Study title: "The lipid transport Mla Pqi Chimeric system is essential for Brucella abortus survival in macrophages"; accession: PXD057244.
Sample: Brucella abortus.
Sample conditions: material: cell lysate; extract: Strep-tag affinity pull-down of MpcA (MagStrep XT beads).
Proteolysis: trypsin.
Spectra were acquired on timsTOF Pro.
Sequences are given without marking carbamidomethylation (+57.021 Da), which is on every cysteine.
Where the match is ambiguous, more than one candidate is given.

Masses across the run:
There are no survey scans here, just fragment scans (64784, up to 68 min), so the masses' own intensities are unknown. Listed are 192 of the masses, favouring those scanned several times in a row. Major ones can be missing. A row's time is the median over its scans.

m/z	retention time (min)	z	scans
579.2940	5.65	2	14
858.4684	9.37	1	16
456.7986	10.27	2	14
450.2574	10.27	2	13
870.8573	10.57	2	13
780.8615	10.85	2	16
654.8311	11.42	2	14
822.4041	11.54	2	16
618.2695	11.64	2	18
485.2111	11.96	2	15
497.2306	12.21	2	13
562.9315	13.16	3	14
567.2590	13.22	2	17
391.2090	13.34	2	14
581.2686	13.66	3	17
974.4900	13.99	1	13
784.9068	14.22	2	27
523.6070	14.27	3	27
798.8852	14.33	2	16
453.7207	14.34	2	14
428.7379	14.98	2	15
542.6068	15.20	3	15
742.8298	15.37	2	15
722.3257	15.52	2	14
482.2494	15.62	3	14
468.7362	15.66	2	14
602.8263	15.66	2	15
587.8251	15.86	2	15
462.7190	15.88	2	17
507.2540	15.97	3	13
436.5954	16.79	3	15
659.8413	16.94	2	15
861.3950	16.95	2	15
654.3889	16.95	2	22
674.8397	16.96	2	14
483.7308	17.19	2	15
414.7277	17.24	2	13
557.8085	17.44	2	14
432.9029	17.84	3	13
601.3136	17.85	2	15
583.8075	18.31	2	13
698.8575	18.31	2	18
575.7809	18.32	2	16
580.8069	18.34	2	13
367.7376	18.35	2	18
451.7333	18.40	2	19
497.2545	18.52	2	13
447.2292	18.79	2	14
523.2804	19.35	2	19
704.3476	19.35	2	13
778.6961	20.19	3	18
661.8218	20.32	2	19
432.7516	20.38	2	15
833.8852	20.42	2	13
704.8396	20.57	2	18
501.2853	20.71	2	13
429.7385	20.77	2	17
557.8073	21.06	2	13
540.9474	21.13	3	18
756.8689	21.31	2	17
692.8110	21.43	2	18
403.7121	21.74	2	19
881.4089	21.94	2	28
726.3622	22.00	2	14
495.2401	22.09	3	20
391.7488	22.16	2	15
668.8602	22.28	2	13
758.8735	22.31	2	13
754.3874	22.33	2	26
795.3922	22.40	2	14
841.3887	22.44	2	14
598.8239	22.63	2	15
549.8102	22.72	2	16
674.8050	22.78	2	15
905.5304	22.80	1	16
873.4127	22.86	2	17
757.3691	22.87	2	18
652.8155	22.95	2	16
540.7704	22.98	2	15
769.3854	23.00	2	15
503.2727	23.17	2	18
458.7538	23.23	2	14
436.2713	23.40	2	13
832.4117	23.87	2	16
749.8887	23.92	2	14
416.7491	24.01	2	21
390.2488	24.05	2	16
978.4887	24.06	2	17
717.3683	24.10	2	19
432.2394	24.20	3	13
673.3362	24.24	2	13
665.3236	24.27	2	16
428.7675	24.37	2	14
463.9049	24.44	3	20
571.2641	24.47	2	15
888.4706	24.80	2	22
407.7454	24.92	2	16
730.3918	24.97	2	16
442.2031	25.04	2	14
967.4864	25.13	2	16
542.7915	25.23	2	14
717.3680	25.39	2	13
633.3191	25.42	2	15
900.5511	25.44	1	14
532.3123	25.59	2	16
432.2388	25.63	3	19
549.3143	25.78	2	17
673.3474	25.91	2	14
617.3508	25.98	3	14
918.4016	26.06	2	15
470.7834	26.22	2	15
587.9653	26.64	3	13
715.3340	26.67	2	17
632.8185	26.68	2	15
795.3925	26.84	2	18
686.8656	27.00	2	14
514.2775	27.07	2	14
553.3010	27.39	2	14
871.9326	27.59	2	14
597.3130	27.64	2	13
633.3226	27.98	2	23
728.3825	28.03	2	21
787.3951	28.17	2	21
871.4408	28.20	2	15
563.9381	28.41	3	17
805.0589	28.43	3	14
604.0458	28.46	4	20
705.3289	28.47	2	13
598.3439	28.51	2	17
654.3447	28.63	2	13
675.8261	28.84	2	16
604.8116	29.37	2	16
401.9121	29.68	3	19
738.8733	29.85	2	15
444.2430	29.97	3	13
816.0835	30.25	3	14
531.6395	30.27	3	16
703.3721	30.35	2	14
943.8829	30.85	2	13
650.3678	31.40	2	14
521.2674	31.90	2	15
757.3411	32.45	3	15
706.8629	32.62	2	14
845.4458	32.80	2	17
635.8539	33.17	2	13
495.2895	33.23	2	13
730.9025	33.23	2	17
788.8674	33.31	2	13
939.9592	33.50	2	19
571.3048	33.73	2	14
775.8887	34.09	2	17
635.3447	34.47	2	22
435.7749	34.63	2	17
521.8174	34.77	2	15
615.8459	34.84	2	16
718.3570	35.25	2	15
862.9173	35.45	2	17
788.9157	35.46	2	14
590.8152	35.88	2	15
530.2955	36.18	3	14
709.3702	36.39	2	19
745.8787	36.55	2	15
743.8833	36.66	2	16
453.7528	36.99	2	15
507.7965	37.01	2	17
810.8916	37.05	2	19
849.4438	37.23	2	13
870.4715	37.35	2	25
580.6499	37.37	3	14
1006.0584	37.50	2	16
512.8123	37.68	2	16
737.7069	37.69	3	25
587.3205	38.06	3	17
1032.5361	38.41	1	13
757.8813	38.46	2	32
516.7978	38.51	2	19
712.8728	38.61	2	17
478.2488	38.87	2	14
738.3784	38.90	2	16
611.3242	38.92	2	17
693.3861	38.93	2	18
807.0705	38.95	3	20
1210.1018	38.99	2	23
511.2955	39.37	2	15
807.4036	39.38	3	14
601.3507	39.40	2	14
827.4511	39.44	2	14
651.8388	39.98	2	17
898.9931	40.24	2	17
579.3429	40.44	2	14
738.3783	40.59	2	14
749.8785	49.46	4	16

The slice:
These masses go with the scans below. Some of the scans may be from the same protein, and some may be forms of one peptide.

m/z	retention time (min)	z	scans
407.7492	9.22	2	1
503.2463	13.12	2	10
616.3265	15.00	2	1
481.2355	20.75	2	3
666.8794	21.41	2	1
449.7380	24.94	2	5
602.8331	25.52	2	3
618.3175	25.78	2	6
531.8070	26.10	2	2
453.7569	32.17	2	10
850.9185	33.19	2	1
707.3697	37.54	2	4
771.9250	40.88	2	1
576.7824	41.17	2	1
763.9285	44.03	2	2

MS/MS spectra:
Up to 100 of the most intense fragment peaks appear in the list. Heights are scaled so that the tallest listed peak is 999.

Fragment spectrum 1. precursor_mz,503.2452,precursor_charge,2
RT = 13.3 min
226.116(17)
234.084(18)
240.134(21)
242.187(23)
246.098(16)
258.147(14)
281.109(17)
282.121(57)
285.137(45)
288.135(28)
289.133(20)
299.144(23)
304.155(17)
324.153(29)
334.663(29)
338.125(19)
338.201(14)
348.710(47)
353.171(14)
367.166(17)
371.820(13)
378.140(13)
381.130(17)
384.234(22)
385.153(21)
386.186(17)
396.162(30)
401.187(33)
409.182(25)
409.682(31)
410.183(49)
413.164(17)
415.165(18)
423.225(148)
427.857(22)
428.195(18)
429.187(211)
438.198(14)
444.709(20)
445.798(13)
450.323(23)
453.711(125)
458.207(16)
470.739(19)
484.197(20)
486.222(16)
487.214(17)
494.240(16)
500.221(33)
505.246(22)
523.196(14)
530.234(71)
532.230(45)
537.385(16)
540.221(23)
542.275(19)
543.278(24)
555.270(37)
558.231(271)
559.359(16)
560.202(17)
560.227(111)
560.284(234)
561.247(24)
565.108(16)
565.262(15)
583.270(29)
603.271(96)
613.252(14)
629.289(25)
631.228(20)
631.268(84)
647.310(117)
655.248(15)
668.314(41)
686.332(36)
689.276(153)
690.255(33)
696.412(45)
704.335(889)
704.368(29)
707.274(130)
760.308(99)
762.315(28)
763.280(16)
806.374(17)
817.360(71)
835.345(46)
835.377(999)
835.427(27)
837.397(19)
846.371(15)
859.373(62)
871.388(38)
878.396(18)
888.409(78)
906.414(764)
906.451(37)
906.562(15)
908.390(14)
Proposed peptides:
  VAMGSHFEK | 0.99
What each peak is: y2-H2O (258.147), int. GSH (282.121), int. HF (285.137), y7-H2O++ (409.182), y7-NH3++ (409.682), y3 (423.225), b5-H2O (428.195), int. GSHF (429.187), y8-H2O++ (444.709), y8++ (453.711), p-H2O++ (494.240), y4-H2O (542.275), a6 (555.270), y4 (560.284), b6-H2O (565.262), b6 (583.270), y5 (647.310), y6-H2O (686.332), y6 (704.335), y7-H2O (817.360), y7 (835.377), b8 (859.373), y8-H2O (888.409), y8 (906.414)

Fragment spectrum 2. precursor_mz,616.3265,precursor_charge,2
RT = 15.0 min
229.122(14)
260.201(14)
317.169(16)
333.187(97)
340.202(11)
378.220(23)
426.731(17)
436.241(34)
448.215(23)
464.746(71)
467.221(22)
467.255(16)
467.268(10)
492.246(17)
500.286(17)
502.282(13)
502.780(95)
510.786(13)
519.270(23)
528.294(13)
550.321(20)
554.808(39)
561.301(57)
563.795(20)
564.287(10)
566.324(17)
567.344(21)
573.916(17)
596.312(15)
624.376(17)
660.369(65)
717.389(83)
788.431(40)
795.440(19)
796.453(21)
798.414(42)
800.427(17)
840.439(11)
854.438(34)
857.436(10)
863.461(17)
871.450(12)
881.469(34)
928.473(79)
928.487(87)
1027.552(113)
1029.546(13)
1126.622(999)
Proposed peptides: none found

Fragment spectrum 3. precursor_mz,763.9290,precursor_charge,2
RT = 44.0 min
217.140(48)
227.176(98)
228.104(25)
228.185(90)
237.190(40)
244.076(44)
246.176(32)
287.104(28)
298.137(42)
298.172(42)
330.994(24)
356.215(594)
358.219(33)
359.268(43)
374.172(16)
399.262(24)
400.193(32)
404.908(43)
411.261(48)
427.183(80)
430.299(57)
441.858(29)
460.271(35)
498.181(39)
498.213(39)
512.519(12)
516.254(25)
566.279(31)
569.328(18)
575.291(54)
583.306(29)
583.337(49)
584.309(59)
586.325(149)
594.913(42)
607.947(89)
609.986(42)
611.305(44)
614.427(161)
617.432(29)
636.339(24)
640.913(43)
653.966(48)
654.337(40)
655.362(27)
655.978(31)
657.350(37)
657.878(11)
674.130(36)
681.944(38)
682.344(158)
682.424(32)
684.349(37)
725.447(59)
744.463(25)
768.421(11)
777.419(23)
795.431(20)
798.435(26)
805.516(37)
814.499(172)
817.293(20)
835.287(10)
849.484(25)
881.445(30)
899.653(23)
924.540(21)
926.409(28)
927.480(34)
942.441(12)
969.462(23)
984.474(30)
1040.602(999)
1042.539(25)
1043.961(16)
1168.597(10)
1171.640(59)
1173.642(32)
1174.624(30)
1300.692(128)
Proposed peptides:
  LLEMPEAEALAIVK | 0.99
What each peak is: b2 (227.176), b3 (356.215), y3 (359.268), int. PEAE (427.183), y4 (430.299), b5 (584.309), y11++ (586.325), int. PEAEAL (611.305), y6 (614.427), y7-H2O (725.447), y8 (814.499), b9 (984.474), y10 (1040.602), b11 (1168.597), y11 (1171.640), y12 (1300.692)

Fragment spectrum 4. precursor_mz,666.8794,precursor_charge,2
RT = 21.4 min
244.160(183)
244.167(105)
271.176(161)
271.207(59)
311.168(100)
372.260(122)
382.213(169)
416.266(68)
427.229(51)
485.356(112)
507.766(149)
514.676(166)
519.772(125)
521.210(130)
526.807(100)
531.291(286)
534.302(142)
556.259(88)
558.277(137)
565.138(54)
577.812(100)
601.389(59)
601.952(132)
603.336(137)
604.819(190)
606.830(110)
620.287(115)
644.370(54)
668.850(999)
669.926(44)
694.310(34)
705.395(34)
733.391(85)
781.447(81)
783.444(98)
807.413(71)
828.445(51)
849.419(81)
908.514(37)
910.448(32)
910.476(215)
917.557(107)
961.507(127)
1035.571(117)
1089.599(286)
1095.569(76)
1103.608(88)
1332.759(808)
Proposed peptides:
  KTFQDIDLKPK | 0.90
What each peak is: y2 (244.167), y3 (372.260), a6 (705.395), b6 (733.391), b8 (961.507), b9 (1089.599), y9 (1103.608), p (1332.759)

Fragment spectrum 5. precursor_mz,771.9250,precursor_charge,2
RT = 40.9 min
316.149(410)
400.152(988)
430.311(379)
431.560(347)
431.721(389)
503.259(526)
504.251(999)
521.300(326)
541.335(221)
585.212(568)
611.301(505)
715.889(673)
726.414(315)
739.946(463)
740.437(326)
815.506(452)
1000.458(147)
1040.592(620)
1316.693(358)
Relative to scan 3, this peptide measures about 15.99 Da heavier. Shared peaks include that scan's y10. Moved by the same mass: that scan's b9 to 1000.458, y12 to 1316.693.
Proposed peptides:
  LLEM[Oxidation]PEAEALAIVK | 0.60
  other | 0.40
What each peak is: b4 (503.259), b9 (1000.458), y10 (1040.592), y12 (1316.693)

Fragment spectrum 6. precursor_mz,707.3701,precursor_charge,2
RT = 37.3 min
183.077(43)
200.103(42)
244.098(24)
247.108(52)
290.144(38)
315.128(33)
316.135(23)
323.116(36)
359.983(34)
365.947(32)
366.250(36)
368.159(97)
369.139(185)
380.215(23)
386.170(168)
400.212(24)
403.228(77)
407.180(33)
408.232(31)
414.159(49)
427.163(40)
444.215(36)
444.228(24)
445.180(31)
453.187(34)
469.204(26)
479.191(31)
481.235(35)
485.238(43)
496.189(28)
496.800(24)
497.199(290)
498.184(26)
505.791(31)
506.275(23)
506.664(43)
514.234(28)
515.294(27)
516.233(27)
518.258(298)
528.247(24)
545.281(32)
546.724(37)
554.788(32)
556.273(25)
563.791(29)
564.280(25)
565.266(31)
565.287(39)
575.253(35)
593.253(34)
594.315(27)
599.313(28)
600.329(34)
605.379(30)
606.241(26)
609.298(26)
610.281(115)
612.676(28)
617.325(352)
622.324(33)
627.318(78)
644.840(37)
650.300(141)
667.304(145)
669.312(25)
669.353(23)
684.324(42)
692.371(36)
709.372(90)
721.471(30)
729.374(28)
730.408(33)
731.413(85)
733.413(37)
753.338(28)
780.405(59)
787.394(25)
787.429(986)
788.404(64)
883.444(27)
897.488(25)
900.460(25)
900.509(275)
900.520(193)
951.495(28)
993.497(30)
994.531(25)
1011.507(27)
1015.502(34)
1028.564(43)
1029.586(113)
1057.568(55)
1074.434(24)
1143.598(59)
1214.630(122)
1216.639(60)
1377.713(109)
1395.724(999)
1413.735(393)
Proposed peptides:
  QAADQLGLVDLDR | 0.99
What each peak is: b2-NH3 (183.077), b2 (200.103), y2 (290.144), int. ADQ (315.128), b4-H2O (368.159), b4-NH3 (369.139), b4 (386.170), y3 (403.228), b5-NH3 (497.199), y9-H2O++ (505.791), y9-NH3++ (506.275), b5 (514.234), y4 (518.258), y10-NH3++ (563.791), y5-H2O (599.313), b6-H2O (609.298), b6-NH3 (610.281), y5 (617.325), b6 (627.318), b7-NH3 (667.304), b7 (684.324), y6 (730.408), y7 (787.429), y8 (900.520), b10-H2O (993.497), b10 (1011.507), y9 (1028.564), y10 (1143.598), y11 (1214.630), p (1413.735)

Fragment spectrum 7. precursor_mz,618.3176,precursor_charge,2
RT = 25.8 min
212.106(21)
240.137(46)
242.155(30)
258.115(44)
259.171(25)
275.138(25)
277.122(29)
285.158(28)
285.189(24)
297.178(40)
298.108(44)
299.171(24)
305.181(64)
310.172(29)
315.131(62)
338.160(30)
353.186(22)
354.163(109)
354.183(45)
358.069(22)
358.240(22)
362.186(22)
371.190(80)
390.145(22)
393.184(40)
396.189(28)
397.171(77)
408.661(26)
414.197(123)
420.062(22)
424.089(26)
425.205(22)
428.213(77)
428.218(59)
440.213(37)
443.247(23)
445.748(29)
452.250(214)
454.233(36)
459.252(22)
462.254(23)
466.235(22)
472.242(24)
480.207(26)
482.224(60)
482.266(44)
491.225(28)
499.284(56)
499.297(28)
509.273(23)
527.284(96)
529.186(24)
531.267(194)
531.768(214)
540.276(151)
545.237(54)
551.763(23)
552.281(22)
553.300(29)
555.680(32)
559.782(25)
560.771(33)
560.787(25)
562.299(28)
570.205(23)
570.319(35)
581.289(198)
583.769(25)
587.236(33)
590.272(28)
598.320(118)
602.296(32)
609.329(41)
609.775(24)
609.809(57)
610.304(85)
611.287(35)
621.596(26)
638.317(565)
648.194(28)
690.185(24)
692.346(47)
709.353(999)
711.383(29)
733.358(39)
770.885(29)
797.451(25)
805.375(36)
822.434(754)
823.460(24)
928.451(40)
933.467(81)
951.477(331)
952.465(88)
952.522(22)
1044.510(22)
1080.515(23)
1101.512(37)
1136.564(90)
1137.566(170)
Proposed peptides:
  VGQELAGEFGTK | 0.99
What each peak is: b3 (285.158), y3 (305.181), int. GQE (315.131), int. QEL (371.190), b4-H2O (396.189), b4-NH3 (397.171), b4 (414.197), int. GQEL (428.213), y4 (452.250), b5-H2O (509.273), b5 (527.284), y10-H2O++ (531.267), y10-NH3++ (531.768), y10++ (540.276), y11-H2O++ (559.782), y5 (581.289), b6 (598.320), p-NH3++ (609.809), y6 (638.317), y7 (709.353), y8 (822.434), y9-H2O (933.467), y9 (951.477), y11 (1136.564)

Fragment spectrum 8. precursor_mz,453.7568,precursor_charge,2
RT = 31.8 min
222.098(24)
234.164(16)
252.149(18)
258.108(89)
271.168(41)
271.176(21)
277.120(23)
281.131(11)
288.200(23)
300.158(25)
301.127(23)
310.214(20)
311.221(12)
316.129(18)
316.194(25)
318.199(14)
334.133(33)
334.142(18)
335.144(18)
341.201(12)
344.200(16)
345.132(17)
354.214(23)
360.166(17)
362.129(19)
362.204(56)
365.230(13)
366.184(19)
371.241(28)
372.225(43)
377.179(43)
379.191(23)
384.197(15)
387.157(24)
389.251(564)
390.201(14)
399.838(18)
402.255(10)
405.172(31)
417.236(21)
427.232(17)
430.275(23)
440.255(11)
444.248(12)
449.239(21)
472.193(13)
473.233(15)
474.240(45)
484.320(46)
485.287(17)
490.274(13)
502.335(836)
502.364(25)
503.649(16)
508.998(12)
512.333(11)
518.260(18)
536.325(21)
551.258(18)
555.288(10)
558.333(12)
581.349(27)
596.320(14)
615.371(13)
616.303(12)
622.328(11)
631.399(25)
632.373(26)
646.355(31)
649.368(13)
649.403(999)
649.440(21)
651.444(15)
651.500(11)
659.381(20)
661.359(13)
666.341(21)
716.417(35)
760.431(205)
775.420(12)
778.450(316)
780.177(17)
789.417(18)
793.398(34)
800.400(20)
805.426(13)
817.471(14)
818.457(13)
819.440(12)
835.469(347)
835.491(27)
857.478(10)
Proposed peptides:
  AGEFITLR | 0.99
What each peak is: b3 (258.108), y2-NH3 (271.176), int. EF (277.120), y2 (288.200), int. GEF-H2O (316.129), int. GEF (334.142), y3-H2O (371.241), y3-NH3 (372.225), a4 (377.179), y3 (389.251), int. EFI (390.201), b4 (405.172), y4-H2O (484.320), y4 (502.335), b5 (518.260), y5-H2O (631.399), y5-NH3 (632.373), y5 (649.403), y6-H2O (760.431), y6 (778.450), y7 (835.469)

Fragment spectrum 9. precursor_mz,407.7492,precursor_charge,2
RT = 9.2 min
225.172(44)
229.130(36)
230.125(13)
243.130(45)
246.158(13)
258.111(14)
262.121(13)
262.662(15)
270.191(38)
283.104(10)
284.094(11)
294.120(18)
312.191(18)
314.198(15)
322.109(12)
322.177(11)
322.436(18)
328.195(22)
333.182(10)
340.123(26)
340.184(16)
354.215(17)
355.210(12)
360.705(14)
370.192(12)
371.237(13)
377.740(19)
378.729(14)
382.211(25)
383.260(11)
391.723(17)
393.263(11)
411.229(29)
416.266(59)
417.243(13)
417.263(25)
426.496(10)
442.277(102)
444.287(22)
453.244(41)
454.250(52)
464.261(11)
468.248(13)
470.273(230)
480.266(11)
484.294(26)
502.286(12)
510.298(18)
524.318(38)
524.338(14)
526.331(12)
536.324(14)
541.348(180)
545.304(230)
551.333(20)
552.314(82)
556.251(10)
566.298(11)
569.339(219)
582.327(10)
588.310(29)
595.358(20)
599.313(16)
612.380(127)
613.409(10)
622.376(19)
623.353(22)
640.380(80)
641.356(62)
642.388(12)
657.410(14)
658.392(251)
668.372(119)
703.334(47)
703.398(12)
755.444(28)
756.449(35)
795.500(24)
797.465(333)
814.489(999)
Proposed peptides:
  RLEAVAR | 0.99
What each peak is: y2-NH3 (229.130), y2 (246.158), b2 (270.191), y3-NH3 (328.195), a3 (371.237), b3-NH3 (382.211), y4 (416.266), a4 (442.277), b4-NH3 (453.244), b4 (470.273), a5 (541.348), y5 (545.304), b5-H2O (551.333), b5-NH3 (552.314), b5 (569.339), b6-H2O (622.376), b6-NH3 (623.353), b6 (640.380), y6-NH3 (641.356), y6 (658.392), p (814.489)

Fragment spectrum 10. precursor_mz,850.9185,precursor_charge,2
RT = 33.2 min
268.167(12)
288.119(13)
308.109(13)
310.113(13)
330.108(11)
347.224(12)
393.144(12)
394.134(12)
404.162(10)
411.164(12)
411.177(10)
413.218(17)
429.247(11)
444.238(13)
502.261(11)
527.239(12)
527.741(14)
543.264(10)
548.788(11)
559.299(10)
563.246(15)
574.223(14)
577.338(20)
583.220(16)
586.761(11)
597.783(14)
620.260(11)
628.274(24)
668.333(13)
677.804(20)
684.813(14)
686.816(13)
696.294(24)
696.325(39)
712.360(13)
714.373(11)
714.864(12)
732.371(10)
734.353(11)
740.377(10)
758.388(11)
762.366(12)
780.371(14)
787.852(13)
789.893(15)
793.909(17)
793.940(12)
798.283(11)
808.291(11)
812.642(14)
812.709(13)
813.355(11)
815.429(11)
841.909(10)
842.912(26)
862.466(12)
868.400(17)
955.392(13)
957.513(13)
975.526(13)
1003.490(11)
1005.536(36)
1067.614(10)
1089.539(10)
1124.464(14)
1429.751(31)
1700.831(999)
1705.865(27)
Proposed peptides:
  DASHGDIATNAAMVLSK | 0.90
What each peak is: y3 (347.224), b4-H2O (393.144), b4 (411.164), b11++ (527.239), b11++ isotope (527.741), y5 (577.338), b6 (583.220), b13++ (628.274), b14++ (677.804), b7 (696.294), y14++ (714.373), b15++ (734.353), y8-H2O (815.429), p-H2O++ (841.909), y10 (1005.536), p (1700.831)

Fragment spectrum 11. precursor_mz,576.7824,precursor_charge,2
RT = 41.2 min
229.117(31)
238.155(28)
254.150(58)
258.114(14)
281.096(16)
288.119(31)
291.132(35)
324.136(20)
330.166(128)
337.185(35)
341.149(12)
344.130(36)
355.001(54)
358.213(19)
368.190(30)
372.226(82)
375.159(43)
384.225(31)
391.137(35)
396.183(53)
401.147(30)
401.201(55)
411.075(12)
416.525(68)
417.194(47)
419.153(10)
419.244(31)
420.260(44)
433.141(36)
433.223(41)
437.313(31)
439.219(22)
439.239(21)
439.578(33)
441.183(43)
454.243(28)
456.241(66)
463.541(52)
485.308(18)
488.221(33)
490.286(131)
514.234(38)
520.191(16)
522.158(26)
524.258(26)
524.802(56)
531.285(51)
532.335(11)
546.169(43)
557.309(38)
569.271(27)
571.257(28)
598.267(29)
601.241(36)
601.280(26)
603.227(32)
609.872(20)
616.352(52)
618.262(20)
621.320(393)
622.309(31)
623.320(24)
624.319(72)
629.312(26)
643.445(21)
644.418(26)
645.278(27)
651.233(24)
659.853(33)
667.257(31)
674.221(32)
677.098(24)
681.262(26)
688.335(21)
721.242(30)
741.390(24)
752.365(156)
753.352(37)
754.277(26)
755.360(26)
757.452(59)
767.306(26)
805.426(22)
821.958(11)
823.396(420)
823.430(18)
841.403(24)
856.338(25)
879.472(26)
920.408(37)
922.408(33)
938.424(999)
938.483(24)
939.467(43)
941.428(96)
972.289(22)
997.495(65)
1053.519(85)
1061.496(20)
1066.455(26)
Proposed peptides:
  TIDAMMAMIR | 0.99
What each peak is: int. ID (229.117), b3 (330.166), b4 (401.201), y3 (419.244), y4 (490.286), b5-H2O (514.234), y5 (621.320), b6-H2O (645.278), y6 (752.365), y7 (823.396), y8-H2O (920.408), y8 (938.424)

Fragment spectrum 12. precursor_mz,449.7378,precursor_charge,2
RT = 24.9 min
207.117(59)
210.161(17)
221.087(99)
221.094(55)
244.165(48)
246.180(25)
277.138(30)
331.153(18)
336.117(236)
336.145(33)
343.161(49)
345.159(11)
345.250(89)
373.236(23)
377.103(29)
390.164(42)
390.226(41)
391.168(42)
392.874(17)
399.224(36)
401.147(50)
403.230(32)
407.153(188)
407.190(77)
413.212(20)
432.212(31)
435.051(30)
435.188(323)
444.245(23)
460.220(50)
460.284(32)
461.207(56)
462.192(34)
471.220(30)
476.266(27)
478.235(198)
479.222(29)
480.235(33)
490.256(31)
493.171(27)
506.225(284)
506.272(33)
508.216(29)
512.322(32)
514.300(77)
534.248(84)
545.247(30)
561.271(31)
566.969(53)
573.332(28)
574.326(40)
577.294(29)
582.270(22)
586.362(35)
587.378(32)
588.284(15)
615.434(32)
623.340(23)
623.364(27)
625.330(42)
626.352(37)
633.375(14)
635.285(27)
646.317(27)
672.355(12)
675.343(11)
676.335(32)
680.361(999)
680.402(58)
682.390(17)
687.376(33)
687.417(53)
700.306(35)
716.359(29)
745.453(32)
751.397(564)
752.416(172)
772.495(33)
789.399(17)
Proposed peptides:
  FAGYDVVK | 0.99
What each peak is: y2 (246.180), int. GYD (336.117), y3 (345.250), int. AGYD (407.153), int. GYDV (435.188), y5 (623.340), b6-H2O (635.285), y6 (680.361), y7 (751.397)

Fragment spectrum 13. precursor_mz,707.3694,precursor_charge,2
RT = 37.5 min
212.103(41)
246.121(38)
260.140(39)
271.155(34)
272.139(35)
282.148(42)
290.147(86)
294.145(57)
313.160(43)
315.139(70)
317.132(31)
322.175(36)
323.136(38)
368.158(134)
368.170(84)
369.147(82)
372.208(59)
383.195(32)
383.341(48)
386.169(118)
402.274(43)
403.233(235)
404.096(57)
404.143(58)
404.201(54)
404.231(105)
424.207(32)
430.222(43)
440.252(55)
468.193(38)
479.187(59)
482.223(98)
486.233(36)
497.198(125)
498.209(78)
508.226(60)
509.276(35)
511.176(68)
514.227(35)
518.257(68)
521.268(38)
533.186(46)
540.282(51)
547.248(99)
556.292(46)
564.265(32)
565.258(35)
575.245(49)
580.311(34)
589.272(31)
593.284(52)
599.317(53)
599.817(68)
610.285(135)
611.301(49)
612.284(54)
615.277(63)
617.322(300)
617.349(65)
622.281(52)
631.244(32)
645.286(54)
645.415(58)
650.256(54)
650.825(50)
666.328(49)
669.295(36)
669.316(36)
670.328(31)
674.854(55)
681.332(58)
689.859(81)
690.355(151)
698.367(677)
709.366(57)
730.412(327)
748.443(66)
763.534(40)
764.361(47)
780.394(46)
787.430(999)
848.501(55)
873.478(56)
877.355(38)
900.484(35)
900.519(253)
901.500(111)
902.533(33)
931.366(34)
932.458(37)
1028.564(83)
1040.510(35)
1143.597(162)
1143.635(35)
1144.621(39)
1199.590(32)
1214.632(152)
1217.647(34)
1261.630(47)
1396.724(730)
The same precursor as scan 6 and at about the same time. Shared peaks include that scan's y4, y5, y6, y7, y8, y9, y10 and y11.
Proposed peptides:
  QAADQLGLVDLDR | 0.99
What each peak is: y2-H2O (272.139), y2 (290.147), b4-H2O (368.158), b4-NH3 (369.147), b4 (386.169), y3 (403.233), a5 (486.233), b5-NH3 (497.198), b5 (514.227), y4 (518.257), y5-H2O (599.317), b6-NH3 (610.285), y5 (617.322), b7-H2O (666.328), p-H2O++ (698.367), y6 (730.412), b8-NH3 (780.394), y7 (787.430), y8 (900.519), y9 (1028.564), y10 (1143.597), y11 (1214.632)

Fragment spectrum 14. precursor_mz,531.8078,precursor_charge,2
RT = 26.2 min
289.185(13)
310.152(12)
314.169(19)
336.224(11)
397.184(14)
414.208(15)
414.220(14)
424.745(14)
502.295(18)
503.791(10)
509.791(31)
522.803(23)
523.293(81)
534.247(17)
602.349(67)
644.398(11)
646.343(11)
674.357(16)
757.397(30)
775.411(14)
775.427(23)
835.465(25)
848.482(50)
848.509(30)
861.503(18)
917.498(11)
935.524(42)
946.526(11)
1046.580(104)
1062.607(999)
Compared with scan 8, this peptide measures about 156.10 Da heavier. Recurring here: scan 8's y7. Shifted by that mass: scan 8's b3 to 414.208 (b4 here), b5 to 674.357 (b6 here).
Proposed peptides:
  RAGEFITLR | 0.90
What each peak is: b4-NH3 (397.184), b4 (414.208), p-H2O++ (522.803), p-NH3++ (523.293), b6 (674.357), b7-H2O (757.397), b7 (775.411), y7 (835.465), p (1062.607)

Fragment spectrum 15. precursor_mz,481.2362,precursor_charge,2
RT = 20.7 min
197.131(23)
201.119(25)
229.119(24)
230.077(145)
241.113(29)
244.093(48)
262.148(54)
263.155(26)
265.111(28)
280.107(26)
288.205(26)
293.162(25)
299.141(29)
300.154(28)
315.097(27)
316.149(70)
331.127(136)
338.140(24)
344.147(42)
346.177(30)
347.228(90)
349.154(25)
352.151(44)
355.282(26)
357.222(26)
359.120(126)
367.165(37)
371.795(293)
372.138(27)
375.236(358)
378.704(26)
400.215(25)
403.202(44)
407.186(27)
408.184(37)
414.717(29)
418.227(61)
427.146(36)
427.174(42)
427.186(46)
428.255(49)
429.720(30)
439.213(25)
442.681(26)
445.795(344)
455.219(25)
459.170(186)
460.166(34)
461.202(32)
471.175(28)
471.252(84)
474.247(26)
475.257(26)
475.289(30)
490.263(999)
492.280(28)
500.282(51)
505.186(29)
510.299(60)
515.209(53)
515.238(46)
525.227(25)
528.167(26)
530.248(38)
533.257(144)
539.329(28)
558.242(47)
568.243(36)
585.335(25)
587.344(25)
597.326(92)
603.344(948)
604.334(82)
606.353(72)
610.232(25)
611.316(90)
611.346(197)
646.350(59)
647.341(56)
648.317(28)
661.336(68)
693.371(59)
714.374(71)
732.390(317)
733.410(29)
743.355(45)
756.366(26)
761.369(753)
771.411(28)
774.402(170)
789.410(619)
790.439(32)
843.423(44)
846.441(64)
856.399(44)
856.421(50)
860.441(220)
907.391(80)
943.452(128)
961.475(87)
Proposed peptides:
  DGGELDLSR | 0.99
What each peak is: int. LD (229.119), b3 (230.077), int. GGE (244.093), y2 (262.148), int. GEL (300.154), int. DLS (316.149), a4 (331.127), y3-H2O (357.222), b4 (359.120), y3 (375.236), y8-H2O++ (414.717), y4 (490.263), y5-H2O (585.335), y5 (603.344), y6-H2O (714.374), y6 (732.390), y7 (789.410), y8 (846.441)

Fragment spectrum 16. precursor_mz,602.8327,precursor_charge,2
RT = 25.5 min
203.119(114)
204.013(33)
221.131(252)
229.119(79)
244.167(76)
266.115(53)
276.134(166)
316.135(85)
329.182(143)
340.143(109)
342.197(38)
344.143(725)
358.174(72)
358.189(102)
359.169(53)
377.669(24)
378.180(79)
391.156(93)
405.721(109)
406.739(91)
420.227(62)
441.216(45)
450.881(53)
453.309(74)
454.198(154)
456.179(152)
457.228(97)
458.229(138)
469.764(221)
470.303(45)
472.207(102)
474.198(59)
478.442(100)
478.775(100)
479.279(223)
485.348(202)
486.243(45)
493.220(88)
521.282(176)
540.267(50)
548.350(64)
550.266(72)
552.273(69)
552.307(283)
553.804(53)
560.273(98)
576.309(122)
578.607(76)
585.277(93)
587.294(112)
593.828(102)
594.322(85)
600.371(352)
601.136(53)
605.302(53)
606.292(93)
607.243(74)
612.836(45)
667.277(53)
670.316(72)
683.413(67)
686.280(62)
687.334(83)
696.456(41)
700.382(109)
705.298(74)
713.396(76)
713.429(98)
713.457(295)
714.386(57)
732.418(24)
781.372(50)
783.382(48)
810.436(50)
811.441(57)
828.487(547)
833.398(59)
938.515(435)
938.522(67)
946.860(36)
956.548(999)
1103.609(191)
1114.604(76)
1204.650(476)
Compared with scan 4, the neutral mass is about 128.09 Da lighter. The peaks in common include that scan's y2 and y9. Moved by the same mass: that scan's b6 to 605.302 (b5 here), b8 to 833.398 (b7 here).
Proposed peptides:
  TFQDIDLKPK | 0.99
What each peak is: a2 (221.131), y2 (244.167), int. DID (344.143), b3-H2O (359.169), int. DIDL (457.228), y8-H2O++ (469.764), int. QDID (472.207), b4-H2O (474.198), y8++ (478.775), y4 (485.348), y9++ (552.307), b5-H2O (587.294), p-H2O++ (593.828), p-NH3++ (594.322), y5 (600.371), b5 (605.302), y6 (713.457), y7-NH3 (811.441), y7 (828.487), b7 (833.398), y8-H2O (938.522), y8 (956.548), y9 (1103.609)

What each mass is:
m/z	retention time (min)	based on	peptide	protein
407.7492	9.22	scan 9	RLEAVAR	argS
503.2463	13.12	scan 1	VAMGSHFEK	argS
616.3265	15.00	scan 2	unassigned	-
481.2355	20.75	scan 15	DGGELDLSR	argS
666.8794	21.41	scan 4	KTFQDIDLKPK	argS
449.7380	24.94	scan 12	FAGYDVVK	argS
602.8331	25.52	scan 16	TFQDIDLKPK	argS
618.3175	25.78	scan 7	VGQELAGEFGTK	argS
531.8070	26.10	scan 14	RAGEFITLR	argS
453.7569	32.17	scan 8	AGEFITLR	argS
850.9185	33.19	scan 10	DASHGDIATNAAMVLSK	argS
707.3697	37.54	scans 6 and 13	QAADQLGLVDLDR	argS
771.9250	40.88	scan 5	LLEM[Oxidation]PEAEALAIVK (uncertain)	argS, if the peptide is right
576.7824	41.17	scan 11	TIDAMMAMIR	argS
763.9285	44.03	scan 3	LLEMPEAEALAIVK	argS

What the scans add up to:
- Scans 1, 3, 4, 6, 7, 8, 9, 10, 11, 12, 13, 14, 15 and 16: 13 peptides of Arginine--tRNA ligase (argS, Q57DN0). These scans cover residues 13-32, 40-56, 157-164, 210-235, 238-247, 366-372, 403-411 and 467-488 of its 585 residues. Scan 5 may belong here too.